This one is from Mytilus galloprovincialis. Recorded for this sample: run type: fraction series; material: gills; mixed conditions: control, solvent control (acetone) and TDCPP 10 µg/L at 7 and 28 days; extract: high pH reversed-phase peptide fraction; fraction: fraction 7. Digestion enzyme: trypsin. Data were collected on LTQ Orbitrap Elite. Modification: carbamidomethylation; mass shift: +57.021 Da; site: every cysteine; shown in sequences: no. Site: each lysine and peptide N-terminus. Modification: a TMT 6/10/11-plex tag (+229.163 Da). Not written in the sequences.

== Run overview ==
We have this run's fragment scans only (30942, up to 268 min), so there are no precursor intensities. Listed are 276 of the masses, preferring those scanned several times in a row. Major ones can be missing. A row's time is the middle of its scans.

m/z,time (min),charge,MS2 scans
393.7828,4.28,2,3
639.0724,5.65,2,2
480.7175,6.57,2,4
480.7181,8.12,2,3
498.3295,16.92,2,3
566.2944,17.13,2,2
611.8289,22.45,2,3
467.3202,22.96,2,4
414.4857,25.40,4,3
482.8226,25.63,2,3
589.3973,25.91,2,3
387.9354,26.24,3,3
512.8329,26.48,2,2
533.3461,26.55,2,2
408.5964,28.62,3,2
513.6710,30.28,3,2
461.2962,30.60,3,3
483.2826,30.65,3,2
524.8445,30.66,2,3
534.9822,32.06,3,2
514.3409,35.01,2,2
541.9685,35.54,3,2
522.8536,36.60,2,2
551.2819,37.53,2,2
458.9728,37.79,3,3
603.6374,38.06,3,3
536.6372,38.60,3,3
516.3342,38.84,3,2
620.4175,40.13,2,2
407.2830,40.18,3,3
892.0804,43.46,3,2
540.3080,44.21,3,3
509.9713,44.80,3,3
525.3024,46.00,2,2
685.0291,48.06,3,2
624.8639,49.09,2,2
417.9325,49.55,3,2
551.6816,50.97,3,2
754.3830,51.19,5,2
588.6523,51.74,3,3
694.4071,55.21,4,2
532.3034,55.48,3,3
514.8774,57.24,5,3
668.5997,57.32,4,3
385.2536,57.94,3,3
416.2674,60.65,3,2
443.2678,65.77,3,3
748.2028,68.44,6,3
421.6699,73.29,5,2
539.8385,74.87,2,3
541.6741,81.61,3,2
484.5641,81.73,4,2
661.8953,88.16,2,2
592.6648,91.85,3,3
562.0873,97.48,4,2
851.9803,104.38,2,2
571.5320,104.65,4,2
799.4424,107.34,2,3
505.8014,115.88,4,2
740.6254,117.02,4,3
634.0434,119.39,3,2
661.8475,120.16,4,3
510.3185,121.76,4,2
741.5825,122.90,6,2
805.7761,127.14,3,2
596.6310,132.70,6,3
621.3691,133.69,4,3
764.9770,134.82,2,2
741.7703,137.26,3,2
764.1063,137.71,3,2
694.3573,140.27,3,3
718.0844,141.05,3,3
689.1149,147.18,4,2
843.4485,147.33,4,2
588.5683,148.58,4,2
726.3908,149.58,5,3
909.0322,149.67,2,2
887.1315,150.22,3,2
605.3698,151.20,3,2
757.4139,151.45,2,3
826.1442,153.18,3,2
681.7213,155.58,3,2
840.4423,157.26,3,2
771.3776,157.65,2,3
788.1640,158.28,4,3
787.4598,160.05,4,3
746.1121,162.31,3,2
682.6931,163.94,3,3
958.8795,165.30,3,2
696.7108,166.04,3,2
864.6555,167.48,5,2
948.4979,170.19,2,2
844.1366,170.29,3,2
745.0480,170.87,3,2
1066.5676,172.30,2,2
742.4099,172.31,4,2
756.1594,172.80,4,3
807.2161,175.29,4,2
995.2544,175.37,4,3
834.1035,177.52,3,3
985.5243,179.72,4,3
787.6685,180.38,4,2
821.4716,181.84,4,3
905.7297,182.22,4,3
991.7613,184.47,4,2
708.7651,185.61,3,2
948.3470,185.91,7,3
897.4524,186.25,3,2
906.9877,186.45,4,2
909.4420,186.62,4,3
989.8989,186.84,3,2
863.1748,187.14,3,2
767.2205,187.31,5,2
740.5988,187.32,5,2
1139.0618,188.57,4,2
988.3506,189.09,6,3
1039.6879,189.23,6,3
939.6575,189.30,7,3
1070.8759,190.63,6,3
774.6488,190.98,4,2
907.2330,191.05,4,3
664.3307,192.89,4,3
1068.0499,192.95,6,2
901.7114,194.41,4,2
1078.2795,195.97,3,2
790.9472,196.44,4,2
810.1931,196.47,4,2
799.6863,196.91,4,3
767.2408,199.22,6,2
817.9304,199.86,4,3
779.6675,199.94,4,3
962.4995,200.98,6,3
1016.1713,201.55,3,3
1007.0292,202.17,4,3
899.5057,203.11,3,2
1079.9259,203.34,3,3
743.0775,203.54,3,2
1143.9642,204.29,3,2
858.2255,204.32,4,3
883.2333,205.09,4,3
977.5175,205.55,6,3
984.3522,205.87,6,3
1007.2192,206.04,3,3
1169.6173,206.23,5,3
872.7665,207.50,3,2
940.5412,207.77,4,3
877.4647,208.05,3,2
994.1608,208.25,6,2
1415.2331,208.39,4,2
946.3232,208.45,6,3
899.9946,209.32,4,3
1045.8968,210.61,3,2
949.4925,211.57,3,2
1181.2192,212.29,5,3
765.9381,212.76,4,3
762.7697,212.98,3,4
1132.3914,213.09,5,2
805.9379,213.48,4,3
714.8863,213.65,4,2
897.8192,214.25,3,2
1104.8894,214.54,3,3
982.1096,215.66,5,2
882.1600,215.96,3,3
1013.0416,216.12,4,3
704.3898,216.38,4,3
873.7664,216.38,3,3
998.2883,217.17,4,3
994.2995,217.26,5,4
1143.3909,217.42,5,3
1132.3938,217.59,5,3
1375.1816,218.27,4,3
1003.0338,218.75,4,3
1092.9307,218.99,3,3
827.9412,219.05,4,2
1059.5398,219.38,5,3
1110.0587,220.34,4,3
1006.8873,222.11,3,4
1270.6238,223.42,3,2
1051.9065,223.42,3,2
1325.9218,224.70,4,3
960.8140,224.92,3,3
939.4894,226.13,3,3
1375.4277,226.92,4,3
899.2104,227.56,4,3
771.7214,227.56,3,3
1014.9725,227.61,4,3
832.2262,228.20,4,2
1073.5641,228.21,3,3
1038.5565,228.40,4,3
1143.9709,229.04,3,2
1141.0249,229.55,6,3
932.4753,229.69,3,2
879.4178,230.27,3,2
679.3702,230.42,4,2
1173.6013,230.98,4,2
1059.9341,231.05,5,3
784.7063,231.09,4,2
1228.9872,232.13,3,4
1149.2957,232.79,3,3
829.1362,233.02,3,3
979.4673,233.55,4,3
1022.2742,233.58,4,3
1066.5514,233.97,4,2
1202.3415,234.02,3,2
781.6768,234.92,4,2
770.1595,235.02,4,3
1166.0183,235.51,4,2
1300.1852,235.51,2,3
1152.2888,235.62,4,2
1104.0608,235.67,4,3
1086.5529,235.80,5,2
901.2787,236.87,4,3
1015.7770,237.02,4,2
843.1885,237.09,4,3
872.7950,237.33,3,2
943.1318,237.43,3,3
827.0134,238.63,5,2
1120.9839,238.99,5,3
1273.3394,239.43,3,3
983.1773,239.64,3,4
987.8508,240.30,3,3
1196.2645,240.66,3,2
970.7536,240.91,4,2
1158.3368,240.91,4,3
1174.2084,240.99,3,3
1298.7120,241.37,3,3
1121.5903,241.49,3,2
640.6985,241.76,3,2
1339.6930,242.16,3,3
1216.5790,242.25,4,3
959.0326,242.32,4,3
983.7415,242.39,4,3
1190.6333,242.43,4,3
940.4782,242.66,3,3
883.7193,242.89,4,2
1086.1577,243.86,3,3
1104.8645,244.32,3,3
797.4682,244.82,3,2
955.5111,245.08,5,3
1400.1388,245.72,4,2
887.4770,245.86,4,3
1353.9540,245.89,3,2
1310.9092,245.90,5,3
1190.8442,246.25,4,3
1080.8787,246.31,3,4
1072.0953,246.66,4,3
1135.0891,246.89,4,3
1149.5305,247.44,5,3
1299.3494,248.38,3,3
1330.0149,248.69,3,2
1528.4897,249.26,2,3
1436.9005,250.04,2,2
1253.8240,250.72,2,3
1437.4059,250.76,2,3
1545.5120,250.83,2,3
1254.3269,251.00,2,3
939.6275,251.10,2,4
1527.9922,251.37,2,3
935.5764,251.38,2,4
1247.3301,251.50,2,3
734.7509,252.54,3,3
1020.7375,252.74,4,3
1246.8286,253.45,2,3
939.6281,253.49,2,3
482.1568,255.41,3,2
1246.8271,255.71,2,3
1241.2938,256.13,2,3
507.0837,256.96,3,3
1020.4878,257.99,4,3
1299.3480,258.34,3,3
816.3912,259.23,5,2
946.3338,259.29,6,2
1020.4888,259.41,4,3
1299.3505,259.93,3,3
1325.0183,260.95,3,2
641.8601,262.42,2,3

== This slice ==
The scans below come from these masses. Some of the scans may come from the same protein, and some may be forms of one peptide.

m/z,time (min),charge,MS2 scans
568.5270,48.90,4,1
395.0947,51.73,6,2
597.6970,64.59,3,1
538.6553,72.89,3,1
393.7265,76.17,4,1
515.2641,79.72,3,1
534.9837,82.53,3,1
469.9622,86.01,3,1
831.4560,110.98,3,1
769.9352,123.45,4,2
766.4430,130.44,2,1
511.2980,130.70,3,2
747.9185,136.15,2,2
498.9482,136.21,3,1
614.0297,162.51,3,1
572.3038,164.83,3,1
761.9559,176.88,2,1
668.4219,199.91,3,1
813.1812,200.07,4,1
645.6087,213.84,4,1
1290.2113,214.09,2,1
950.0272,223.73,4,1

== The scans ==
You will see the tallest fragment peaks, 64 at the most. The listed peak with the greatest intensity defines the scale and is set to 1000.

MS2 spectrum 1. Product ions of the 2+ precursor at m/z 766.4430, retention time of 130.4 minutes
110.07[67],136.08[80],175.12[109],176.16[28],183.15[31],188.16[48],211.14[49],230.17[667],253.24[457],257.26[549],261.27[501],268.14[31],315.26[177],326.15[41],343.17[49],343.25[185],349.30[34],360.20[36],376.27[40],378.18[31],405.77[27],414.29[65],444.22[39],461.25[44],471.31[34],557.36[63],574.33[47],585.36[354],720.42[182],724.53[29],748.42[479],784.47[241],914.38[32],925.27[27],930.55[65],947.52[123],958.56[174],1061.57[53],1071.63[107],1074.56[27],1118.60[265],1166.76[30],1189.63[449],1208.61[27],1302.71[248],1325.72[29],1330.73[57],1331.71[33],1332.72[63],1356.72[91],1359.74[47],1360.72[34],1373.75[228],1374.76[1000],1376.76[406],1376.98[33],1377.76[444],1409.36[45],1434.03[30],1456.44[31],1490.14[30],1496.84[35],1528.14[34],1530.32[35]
Best match: LAGNYPLLTGQR (0.99)
Annotated peaks: 136.08: imm Y | 175.12: y1 | 230.17: tag ion | 315.26: a1 | 343.17: y3-17 | 343.25: b1 | 360.20: y3 | 414.29: b2 | 444.22: y4-17 | 461.25: y4 | 471.31: b3 | 557.36: a4 | 574.33: y5 | 585.36: b4 | 720.42: a5 | 748.42: b5 | 784.47: y7 | 947.52: y8 | 958.56: b7 | 1061.57: y9 | 1071.63: b8 | 1118.60: y10 | 1189.63: y11

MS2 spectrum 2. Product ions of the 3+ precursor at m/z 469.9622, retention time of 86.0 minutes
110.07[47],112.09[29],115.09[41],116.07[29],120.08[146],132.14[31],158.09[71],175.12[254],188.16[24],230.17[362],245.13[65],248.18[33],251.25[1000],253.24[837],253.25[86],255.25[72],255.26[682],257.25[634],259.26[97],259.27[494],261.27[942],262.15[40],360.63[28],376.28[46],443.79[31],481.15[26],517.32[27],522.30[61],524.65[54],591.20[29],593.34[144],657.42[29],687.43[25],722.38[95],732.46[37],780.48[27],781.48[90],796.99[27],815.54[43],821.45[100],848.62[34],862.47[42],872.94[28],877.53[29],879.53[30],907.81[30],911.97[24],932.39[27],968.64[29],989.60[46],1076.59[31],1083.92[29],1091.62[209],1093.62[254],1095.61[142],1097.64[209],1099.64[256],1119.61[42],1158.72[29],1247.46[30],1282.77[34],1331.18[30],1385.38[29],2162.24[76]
Best match: KVEAFISR (0.90)
Annotated peaks: 112.09: imm R-17 | 120.08: imm F | 158.09: y1-17 | 175.12: y1 | 230.17: tag ion | 245.13: y2-17 | 262.15: y2 | 443.79: b4^2+ | 517.32: b5^2+ | 522.30: y4 | 593.34: y5 | 722.38: y6 | 815.54: b3 | 821.45: y7

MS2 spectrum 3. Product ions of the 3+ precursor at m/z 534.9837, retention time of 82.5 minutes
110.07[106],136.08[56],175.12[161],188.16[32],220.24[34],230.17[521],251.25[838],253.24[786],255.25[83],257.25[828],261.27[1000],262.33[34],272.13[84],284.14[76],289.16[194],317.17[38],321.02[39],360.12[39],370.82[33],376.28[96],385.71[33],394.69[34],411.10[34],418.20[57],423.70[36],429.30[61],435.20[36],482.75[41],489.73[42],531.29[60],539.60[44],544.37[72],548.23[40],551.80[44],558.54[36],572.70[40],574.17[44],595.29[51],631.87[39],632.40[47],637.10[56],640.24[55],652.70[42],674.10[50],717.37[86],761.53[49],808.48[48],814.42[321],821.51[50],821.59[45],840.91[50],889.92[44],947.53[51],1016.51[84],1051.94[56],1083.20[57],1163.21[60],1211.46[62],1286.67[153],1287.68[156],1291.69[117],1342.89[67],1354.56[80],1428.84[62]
Best match: KTTPWLENR (0.90)
Annotated peaks: 175.12: y1 | 230.17: tag ion | 272.13: y2-17 | 289.16: y2 | 418.20: y3 | 531.29: y4 | 717.37: y5 | 814.42: y6 | 1016.51: y8

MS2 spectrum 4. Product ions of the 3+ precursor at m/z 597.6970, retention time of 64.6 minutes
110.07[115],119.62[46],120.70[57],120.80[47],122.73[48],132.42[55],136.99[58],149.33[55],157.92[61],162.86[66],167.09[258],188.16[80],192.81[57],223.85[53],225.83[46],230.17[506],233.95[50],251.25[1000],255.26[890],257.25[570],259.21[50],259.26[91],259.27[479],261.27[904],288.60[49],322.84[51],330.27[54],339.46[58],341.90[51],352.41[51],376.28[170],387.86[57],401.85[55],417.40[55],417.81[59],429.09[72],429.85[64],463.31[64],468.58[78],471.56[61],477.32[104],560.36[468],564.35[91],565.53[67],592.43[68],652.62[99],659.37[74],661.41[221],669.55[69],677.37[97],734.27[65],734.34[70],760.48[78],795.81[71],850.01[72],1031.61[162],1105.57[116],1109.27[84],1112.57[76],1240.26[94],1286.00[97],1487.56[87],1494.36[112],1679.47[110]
Best match: KVCNAVTPSK (0.90)
Annotated peaks: 230.17: tag ion | 376.28: y1 | 463.31: y2 | 560.36: y3 | 661.41: y4 | 760.48: y5 | 1031.61: b5

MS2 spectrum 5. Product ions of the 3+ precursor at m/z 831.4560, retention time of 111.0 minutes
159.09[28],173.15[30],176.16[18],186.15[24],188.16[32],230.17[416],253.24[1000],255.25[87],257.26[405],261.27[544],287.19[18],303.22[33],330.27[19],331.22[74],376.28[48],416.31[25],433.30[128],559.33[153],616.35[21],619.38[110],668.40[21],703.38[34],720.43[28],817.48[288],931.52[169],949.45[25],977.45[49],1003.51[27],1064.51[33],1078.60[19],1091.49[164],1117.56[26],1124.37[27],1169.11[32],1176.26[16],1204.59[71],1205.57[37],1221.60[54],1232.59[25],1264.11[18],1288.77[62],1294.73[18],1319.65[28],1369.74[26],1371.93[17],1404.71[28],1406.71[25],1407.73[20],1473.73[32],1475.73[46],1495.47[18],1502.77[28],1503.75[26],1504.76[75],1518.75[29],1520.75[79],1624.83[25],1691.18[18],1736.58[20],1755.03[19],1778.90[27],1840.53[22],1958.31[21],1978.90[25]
Best match: TIDGSCNNLKNPTWGK (0.99)
Annotated peaks: 159.09: imm W | 230.17: tag ion | 303.22: a1 | 331.22: b1 | 376.28: y1 | 416.31: a2 | 433.30: y2 | 559.33: b3 | 616.35: b4 | 619.38: y3 | 703.38: b5 | 720.43: y4 | 817.48: y5 | 931.52: y6 | 949.45: a7 | 977.45: b7 | 1091.49: b8 | 1204.59: b9 | 1288.77: y7

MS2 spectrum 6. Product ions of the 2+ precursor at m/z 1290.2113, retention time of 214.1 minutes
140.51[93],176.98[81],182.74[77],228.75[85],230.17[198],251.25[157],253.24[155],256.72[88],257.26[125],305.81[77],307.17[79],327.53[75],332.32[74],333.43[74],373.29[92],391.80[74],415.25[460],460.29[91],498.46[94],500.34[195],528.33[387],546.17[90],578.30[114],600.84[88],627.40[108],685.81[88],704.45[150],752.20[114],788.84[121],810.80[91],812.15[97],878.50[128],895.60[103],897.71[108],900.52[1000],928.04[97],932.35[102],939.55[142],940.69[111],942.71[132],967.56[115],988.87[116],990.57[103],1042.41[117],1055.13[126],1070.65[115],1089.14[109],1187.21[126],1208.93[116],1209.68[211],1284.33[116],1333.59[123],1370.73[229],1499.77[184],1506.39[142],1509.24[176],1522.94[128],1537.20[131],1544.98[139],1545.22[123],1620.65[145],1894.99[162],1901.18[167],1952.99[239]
Best match: ANIVGPWIENQLDGVASIGVAAR (0.90)
Annotated peaks: 230.17: tag ion | 415.25: b2 | 500.34: a3 | 528.33: b3 | 627.40: b4 | 900.52: y10 | 939.55: a7 | 967.56: b7 | 1209.68: b9 | 1370.73: y14 | 1499.77: y15

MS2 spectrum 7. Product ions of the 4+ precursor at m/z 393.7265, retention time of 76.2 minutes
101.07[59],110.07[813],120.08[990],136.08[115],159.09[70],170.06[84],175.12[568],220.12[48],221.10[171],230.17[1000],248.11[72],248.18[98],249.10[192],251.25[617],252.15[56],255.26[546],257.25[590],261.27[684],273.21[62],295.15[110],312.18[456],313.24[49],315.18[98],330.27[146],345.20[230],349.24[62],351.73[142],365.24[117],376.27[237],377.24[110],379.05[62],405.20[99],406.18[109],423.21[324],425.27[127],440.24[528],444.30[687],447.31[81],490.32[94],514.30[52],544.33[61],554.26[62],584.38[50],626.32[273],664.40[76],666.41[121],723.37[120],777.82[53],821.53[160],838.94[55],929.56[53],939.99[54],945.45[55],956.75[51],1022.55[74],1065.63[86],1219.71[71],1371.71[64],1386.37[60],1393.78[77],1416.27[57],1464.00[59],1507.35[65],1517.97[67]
Best match: DKFPWQHR (0.99)
Annotated peaks: 101.07: imm Q | 110.07: imm H | 120.08: imm F | 159.09: imm W | 175.12: y1 | 230.17: tag ion | 295.15: y2-17 | 312.18: y2 | 345.20: b1 | 351.73: b2^2+ | 423.21: y3-17 | 425.27: b3^2+ | 440.24: y3 | 626.32: y4 | 723.37: y5 | 821.53: a3

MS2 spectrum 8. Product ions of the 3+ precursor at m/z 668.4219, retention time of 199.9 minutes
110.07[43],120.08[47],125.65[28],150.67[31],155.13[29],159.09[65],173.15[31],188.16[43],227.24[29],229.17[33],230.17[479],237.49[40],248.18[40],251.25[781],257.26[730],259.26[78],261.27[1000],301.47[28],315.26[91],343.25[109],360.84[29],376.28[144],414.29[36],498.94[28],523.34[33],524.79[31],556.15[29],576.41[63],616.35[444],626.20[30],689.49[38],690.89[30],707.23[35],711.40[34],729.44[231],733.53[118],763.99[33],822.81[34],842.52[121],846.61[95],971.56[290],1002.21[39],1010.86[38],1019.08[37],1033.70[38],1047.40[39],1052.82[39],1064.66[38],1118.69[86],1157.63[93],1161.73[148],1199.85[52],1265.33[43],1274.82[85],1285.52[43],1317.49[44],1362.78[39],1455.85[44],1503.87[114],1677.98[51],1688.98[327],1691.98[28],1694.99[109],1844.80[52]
Best match: LASDLLEWIKK (0.99)
Annotated peaks: 159.09: imm W | 230.17: tag ion | 315.26: a1 | 343.25: b1 | 376.28: y1 | 414.29: b2 | 616.35: b4 | 729.44: b5 | 733.53: y2 | 842.52: b6 | 846.61: y3 | 971.56: b7 | 1157.63: b8 | 1161.73: y5 | 1274.82: y6

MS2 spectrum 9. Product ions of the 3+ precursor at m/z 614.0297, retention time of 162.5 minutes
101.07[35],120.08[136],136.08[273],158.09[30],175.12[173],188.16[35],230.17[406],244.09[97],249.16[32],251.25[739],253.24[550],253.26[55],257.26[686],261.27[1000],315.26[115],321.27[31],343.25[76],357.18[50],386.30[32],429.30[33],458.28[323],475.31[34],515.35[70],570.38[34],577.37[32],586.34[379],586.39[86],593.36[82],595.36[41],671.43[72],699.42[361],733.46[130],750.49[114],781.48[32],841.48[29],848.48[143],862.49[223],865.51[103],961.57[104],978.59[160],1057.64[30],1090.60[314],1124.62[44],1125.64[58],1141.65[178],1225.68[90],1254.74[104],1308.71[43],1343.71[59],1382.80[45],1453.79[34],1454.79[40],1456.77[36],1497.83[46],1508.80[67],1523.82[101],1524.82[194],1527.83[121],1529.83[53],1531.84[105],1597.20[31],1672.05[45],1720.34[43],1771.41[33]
Best match: IDQLYLDFAKR (0.99)
Annotated peaks: 101.07: imm Q | 120.08: imm F | 136.08: imm Y | 158.09: y1-17 | 175.12: y1 | 230.17: tag ion | 244.09: int(DQ) | 315.26: a1 | 343.25: b1 | 357.18: int(DQL) | 429.30: int(AK) | 458.28: b2 | 515.35: y2-17 | 586.34: b3 | 586.39: y3-17 | 671.43: a4 | 699.42: b4 | 733.46: y4-17 | 750.49: y4 | 848.48: y5-17 | 862.49: b5 | 865.51: y5 | 961.57: y6-17 | 978.59: y6 | 1090.60: b7 | 1124.62: y7-17 | 1141.65: y7 | 1254.74: y8 | 1308.71: b9 | 1382.80: y9 | 1497.83: y10

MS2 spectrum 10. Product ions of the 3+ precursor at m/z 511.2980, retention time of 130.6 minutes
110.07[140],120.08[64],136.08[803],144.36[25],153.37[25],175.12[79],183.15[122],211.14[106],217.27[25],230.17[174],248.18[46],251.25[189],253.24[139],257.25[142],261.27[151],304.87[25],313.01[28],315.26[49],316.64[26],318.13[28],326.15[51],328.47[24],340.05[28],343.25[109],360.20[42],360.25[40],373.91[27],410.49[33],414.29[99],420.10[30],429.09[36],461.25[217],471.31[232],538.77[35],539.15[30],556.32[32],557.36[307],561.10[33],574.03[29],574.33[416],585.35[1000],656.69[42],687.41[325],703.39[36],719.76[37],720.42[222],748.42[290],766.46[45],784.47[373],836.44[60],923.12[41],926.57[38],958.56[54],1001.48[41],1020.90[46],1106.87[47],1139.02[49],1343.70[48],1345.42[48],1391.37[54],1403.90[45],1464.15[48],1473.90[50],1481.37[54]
The same neutral mass as scan 1, at another charge and at about the same time. The peaks in common include scan 1's b4, b5, b7, y1, y3, y4, y5 and y7.
Best match: LAGNYPLLTGQR (0.99)
Annotated peaks: 136.08: imm Y | 175.12: y1 | 183.15: int(PL-28) | 211.14: int(PL) | 230.17: tag ion | 315.26: a1 | 343.25: b1 | 360.20: y3 | 414.29: b2 | 461.25: y4 | 471.31: b3 | 556.32: y5-18 | 557.36: a4 | 574.33: y5 | 585.35: b4 | 687.41: y6 | 720.42: a5 | 748.42: b5 | 766.46: y7-18 | 784.47: y7 | 958.56: b7

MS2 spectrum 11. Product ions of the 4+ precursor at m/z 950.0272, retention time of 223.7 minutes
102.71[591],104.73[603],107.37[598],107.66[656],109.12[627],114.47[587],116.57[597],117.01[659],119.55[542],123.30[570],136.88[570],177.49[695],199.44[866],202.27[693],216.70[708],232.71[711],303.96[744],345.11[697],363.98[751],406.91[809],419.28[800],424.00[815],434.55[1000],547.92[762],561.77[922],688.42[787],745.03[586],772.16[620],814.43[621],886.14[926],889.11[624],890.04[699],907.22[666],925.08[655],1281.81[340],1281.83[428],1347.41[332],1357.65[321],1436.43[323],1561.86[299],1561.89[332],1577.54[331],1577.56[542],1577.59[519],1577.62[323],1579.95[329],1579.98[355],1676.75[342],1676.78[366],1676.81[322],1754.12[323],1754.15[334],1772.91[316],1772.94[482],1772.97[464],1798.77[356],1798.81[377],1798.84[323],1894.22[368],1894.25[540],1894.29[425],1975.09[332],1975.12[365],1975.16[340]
Best match: not identified

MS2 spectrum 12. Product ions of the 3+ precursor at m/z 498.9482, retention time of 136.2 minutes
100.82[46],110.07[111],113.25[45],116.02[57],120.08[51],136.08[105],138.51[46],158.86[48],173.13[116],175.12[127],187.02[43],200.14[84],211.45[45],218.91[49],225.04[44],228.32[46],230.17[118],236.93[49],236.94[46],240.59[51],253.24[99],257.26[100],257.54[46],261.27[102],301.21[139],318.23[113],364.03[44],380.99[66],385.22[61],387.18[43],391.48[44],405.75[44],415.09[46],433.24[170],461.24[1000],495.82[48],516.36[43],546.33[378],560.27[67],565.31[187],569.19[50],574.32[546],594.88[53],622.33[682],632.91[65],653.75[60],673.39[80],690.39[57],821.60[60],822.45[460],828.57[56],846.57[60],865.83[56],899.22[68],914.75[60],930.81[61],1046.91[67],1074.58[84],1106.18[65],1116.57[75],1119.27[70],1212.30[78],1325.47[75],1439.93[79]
Best match: ACLVSLGYNIR (0.99)
Annotated peaks: 136.08: imm Y | 175.12: y1 | 230.17: tag ion | 301.21: b1 | 385.22: y3-17 | 433.24: a2 | 461.24: b2 | 546.33: a3 | 565.31: y4 | 574.32: b3 | 622.33: y5 | 673.39: b4 | 822.45: y7

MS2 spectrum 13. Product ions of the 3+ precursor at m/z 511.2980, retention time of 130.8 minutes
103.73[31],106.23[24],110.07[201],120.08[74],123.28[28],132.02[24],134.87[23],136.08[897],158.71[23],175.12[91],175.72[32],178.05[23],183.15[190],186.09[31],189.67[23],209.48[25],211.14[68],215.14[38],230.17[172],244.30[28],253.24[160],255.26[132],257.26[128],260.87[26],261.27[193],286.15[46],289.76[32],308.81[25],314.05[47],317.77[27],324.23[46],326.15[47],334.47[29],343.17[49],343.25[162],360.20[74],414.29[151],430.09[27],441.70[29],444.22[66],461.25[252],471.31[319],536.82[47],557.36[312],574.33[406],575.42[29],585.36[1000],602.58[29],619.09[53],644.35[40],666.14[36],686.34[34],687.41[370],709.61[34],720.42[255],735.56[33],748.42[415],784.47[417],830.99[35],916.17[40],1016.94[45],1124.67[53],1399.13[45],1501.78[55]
Same precursor as scan 10 and at about the same time. The peaks in common include that scan's b4, b5, y1, y3, y4, y5, y6 and y7.
Best match: LAGNYPLLTGQR (0.99)
Annotated peaks: 136.08: imm Y | 175.12: y1 | 183.15: int(PL-28) | 186.09: int(GQ) | 211.14: int(PL) | 215.14: int(LT) | 230.17: tag ion | 286.15: y2-17 | 324.23: int(PLL) | 343.17: y3-17 | 343.25: b1 | 360.20: y3 | 414.29: b2 | 444.22: y4-17 | 461.25: y4 | 471.31: b3 | 557.36: a4 | 574.33: y5 | 585.36: b4 | 687.41: y6 | 720.42: a5 | 748.42: b5 | 784.47: y7

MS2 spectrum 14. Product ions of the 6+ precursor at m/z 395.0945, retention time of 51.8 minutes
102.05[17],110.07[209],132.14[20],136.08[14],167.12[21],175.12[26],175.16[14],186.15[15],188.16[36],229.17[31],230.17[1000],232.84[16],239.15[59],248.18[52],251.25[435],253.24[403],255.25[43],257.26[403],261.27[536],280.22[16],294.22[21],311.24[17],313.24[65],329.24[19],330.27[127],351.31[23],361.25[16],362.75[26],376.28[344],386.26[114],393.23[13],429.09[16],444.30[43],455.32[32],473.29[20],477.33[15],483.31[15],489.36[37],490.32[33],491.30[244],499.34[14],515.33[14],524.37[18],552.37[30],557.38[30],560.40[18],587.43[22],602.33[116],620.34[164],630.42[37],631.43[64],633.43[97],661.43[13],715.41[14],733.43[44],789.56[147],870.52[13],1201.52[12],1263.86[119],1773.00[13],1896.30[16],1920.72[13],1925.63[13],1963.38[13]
Best match: KHKPPKLEDK (0.99)
Annotated peaks: 102.05: imm E | 110.07: imm H | 230.17: tag ion | 294.22: b1^2+ | 361.25: b3^3+ | 362.75: b2^2+ | 376.28: y1 | 473.29: y2-18 | 491.30: y2 | 552.37: int(KPP) | 587.43: b1 | 602.33: y3-18 | 620.34: y3 | 715.41: y4-18 | 733.43: y4

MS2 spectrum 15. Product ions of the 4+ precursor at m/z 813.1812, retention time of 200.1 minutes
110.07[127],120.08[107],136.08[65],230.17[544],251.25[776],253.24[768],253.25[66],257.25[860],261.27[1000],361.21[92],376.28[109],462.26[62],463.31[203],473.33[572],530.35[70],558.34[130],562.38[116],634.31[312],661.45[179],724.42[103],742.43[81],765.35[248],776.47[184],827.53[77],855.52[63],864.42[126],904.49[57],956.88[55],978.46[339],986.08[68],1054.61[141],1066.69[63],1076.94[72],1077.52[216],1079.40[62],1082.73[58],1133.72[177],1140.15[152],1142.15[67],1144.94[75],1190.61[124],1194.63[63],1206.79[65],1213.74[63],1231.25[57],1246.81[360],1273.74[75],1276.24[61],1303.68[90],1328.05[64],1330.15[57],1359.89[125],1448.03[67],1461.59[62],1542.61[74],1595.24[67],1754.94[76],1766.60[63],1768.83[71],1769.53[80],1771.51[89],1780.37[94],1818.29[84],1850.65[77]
Best match: AGSIPSLAAGVVCGGLMGVGAYQTSQDPK (0.90)
Annotated peaks: 136.08: imm Y | 230.17: tag ion | 376.28: y1 | 473.33: y2 | 530.35: a4 | 558.34: b4 | 724.42: b6-18 | 742.43: b6 | 855.52: b7 | 904.49: y6 | 1054.61: b10
Looks chimeric with: MTGDMVNVILKDVVSK, charge 3, m/z 812.81; its peaks: 462.26: b2 | 463.31: y2 | 562.38: y3 | 634.31: b4 | 661.45: y4 | 765.35: b5 | 776.47: y5 | 864.42: b6 | 978.46: b7 | 1077.52: b8 | 1133.72: y6 | 1190.61: b9 | 1246.81: y7 | 1359.89: y8

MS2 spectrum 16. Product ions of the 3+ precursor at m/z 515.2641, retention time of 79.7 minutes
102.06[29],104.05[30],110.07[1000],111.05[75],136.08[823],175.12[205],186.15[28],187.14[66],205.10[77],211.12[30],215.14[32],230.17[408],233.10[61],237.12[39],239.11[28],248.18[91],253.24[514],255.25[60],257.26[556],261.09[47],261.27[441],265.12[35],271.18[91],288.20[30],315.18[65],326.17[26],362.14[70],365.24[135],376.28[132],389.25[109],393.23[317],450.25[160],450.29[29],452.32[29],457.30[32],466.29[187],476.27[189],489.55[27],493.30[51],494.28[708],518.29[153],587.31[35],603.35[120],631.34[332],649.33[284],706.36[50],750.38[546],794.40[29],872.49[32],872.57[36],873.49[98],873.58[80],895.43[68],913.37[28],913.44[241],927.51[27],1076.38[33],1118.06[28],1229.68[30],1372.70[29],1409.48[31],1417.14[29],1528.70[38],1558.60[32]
Best match: YTHYTMETLR (0.99)
Annotated peaks: 102.06: imm E | 104.05: imm M | 110.07: imm H | 136.08: imm Y | 175.12: y1 | 187.14: int(TL-28) | 205.10: int(TM-28) | 211.12: int(TH-28) | 215.14: int(TL) | 230.17: tag ion | 233.10: int(TM) | 237.12: int(YT-28) | 239.11: int(TH) | 261.09: int(ME) | 265.12: int(YT) | 271.18: y2-17 | 288.20: y2 | 362.14: int(TME) | 365.24: a1 | 389.25: y3 | 393.23: b1 | 466.29: a2 | 476.27: b2-18 | 494.28: b2 | 518.29: y4 | 603.35: a3 | 631.34: b3 | 649.33: y5 | 750.38: y6 | 794.40: b4 | 895.43: y7-18 | 913.44: y7

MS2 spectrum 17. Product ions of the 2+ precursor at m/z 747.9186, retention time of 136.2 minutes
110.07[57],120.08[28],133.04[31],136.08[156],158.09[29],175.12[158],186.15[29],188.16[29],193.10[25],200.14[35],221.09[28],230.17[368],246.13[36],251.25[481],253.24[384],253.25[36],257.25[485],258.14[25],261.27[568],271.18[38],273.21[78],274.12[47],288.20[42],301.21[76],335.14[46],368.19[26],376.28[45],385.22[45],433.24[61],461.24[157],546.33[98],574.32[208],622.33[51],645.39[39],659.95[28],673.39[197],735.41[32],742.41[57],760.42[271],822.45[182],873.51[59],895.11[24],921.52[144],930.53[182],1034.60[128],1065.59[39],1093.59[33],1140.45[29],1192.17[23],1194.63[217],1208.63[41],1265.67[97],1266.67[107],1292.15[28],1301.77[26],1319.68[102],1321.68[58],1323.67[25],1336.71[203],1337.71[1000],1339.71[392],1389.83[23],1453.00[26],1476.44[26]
The same neutral mass as scan 12, in a different charge state and at about the same time. Recurring here: scan 12's b1, b2, b3, b4, y1, y5 and y7.
Best match: ACLVSLGYNIR (0.99)
Annotated peaks: 133.04: imm C(cam) | 136.08: imm Y | 158.09: y1-17 | 175.12: y1 | 230.17: tag ion | 258.14: int(SLG) | 271.18: y2-17 | 273.21: a1 | 288.20: y2 | 301.21: b1 | 335.14: int(GYN) | 385.22: y3-17 | 433.24: a2 | 461.24: b2 | 546.33: a3 | 574.32: b3 | 622.33: y5 | 645.39: a4 | 673.39: b4 | 735.41: y6 | 742.41: b5-18 | 760.42: b5 | 822.45: y7 | 873.51: b6 | 921.52: y8 | 930.53: b7 | 1034.60: y9 | 1065.59: a8 | 1093.59: b8 | 1194.63: y10

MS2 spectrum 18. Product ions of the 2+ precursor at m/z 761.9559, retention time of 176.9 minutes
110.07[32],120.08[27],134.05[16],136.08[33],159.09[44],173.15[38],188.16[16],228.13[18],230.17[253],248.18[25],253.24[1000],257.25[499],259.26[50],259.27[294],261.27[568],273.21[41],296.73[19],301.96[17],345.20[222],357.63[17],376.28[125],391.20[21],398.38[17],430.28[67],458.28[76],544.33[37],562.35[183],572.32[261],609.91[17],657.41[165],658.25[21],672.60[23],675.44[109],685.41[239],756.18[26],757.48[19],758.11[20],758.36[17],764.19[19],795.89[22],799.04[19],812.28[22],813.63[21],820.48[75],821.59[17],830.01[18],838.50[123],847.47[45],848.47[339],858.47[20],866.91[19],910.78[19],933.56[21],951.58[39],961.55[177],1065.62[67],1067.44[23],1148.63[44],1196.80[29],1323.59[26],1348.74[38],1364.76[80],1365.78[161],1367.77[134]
Best match: DINLYLWK (0.99)
Annotated peaks: 136.08: imm Y | 159.09: imm W | 230.17: tag ion | 345.20: b1 | 376.28: y1 | 391.20: int(NLY) | 430.28: a2 | 458.28: b2 | 544.33: a3 | 562.35: y2 | 572.32: b3 | 657.41: a4 | 675.44: y3 | 685.41: b4 | 820.48: a5 | 838.50: y4 | 848.47: b5 | 933.56: a6 | 951.58: y5 | 961.55: b6 | 1065.62: y6

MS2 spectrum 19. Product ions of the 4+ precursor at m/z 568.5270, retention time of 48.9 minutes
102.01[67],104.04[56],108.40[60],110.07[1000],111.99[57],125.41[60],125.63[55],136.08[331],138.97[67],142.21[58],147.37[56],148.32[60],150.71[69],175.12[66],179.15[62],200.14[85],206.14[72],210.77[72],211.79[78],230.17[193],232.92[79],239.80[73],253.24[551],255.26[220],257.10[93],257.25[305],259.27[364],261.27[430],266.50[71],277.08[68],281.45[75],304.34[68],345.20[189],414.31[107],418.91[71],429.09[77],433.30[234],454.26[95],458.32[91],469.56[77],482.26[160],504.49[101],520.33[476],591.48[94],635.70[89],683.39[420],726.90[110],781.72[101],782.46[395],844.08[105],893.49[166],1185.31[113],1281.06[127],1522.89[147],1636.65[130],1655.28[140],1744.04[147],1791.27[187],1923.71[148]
Best match: DHSCASSSYHQVYSGK (0.90)
Annotated peaks: 110.07: imm H | 136.08: imm Y | 230.17: tag ion | 345.20: b1 | 433.30: y2 | 454.26: a2 | 482.26: b2 | 520.33: y3 | 683.39: y4 | 782.46: y5 | 893.49: y6-17

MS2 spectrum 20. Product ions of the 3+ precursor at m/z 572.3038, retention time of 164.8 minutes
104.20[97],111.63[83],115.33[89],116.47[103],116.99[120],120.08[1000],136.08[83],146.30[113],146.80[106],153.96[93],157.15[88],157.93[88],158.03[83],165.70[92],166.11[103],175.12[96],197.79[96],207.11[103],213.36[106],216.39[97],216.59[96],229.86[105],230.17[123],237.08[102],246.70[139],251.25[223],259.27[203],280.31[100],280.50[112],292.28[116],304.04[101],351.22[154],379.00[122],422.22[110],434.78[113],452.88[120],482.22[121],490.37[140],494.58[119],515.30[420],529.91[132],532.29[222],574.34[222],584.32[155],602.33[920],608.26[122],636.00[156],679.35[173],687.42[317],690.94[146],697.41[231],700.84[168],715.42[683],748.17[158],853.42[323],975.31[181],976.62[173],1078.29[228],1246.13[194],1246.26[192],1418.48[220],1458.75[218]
Best match: VDASIFSSFSGAAAR (0.99)
Annotated peaks: 120.08: imm F | 175.12: y1 | 230.17: tag ion | 515.30: b3 | 532.29: y6 | 574.34: a4 | 584.32: b4-18 | 602.33: b4 | 679.35: y7 | 687.42: a5 | 697.41: b5-18 | 715.42: b5 | 853.42: y9

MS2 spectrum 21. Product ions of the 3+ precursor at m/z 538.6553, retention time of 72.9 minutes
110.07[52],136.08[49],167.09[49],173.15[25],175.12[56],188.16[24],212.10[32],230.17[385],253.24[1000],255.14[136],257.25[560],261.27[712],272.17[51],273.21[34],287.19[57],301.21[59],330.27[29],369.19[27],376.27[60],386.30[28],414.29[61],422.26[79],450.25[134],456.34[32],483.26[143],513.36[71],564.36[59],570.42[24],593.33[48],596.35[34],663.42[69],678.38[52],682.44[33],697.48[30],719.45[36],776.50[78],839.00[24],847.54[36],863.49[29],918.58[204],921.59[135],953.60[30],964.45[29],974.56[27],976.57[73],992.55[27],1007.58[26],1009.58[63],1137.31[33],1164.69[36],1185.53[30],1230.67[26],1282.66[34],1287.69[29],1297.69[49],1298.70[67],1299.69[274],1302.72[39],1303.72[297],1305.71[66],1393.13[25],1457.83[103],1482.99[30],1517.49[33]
Best match: GYPNKLPNPR (0.90)
Annotated peaks: 136.08: imm Y | 175.12: y1 | 230.17: tag ion | 255.14: y2-17 | 272.17: y2 | 287.19: b1 | 369.19: y3-17 | 422.26: a2 | 450.25: b2 | 483.26: y4 | 596.35: y5 | 953.60: y6 | 1164.69: y8

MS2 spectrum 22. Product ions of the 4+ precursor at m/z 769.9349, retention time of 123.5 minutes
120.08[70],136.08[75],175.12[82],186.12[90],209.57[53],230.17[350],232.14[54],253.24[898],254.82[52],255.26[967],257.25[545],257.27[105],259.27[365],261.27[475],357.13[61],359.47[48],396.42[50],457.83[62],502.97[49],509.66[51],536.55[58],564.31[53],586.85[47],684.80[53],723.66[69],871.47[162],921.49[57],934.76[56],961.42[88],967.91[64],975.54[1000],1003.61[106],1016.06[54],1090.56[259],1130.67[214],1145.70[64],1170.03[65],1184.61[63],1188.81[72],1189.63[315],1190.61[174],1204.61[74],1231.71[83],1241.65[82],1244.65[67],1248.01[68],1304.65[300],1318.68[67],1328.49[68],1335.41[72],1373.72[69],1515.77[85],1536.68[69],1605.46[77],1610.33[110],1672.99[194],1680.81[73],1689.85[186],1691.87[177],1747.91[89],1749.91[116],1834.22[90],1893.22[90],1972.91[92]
Best match: KVCNAVTPSKDVDGFNVINVGR (0.90)
Annotated peaks: 120.08: imm F | 175.12: y1 | 230.17: tag ion | 232.14: y2 | 871.47: int(PSKDVD) | 975.54: y9 | 1090.56: y10 | 1130.67: b6 | 1189.63: y11 | 1231.71: b7 | 1304.65: y12

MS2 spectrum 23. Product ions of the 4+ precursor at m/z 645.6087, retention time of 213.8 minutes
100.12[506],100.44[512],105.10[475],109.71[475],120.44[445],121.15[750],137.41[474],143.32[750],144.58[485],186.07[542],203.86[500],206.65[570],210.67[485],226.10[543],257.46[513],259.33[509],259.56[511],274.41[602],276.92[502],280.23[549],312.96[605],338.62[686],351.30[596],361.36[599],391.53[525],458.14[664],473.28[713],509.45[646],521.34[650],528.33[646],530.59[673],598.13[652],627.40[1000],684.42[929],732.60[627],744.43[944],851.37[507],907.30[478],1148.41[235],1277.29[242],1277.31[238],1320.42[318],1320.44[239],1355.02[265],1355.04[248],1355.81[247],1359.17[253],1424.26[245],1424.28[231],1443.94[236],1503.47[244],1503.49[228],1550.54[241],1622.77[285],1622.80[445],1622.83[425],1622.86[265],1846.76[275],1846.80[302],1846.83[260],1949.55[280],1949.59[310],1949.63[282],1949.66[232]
Best match: ANIVGPWIENQLDGVASIGVAAR (0.60)
Annotated peaks: 473.28: y5 | 528.33: b3 | 627.40: b4 | 684.42: b5 | 744.43: y8

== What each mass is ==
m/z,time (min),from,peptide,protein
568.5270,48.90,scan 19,DHSCASSSYHQVYSGK,Peroxidase (A0A8B6GSJ9)
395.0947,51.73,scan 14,KHKPPKLEDK,Actinin alpha (A0A8B6H3U1)
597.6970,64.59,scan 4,KVCNAVTPSK,methenyltetrahydrofolate cyclohydrolase (A0A8B6ES68)
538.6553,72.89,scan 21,GYPNKLPNPR,Peroxidase (A0A8B6GSJ9)
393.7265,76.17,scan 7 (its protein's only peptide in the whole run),DKFPWQHR,DUF4550 domain-containing protein (A0A8B6CTG5) (rests on one peptide)
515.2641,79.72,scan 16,YTHYTMETLR,Actinin alpha (A0A8B6H3U1)
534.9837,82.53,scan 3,KTTPWLENR,Actinin alpha (A0A8B6H3U1)
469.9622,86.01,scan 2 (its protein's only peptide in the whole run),KVEAFISR,Dynein axonemal intermediate chain 4 (A0A8B6GZR0) (rests on one peptide)
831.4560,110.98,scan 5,TIDGSCNNLKNPTWGK,Peroxidase (A0A8B6GSJ9)
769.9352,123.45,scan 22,KVCNAVTPSKDVDGFNVINVGR,methenyltetrahydrofolate cyclohydrolase (A0A8B6ES68)
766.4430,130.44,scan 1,LAGNYPLLTGQR,H(+)-transporting two-sector ATPase (A0A8B6EUI4)
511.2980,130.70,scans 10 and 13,LAGNYPLLTGQR,H(+)-transporting two-sector ATPase (A0A8B6EUI4)
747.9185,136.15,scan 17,ACLVSLGYNIR,Actinin alpha (A0A8B6H3U1)
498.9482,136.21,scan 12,ACLVSLGYNIR,Actinin alpha (A0A8B6H3U1)
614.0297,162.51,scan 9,IDQLYLDFAKR,Actinin alpha (A0A8B6H3U1)
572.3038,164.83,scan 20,VDASIFSSFSGAAAR,Peroxidase (A0A8B6GSJ9)
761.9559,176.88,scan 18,DINLYLWK,Peroxidase (A0A8B6GSJ9)
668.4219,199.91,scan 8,LASDLLEWIKK,Actinin alpha (A0A8B6H3U1)
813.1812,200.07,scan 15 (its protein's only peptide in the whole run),AGSIPSLAAGVVCGGLMGVGAYQTSQDPK,Uncharacterized protein (A0A8B6D0Z9) (rests on one peptide)
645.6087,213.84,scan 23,ANIVGPWIENQLDGVASIGVAAR (uncertain),"Actinin alpha (A0A8B6H3U1), if the peptide is right"
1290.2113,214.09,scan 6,ANIVGPWIENQLDGVASIGVAAR,Actinin alpha (A0A8B6H3U1)
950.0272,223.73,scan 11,unassigned,-

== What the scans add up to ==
- Scans 3, 6, 8, 9, 12, 14, 16 and 17: 7 peptides of Actinin alpha (MGAL_10B074205, A0A8B6H3U1). These scans cover residues 92-110, 132-141, 317-327, 448-470, 514-523 and 582-592 of its 701 residues. Scan 23 may belong here too.
- Scans 4 and 22: 2 peptides of methenyltetrahydrofolate cyclohydrolase (MGAL_10B068660, A0A8B6ES68). These scans cover residues 144-165 of its 336 residues.
- Scans 5, 18, 19, 20 and 21: 5 peptides of Peroxidase (MGAL_10B059459, A0A8B6GSJ9). These scans cover residues 40-55, 83-92, 341-355 and 584-607 of its 611 residues.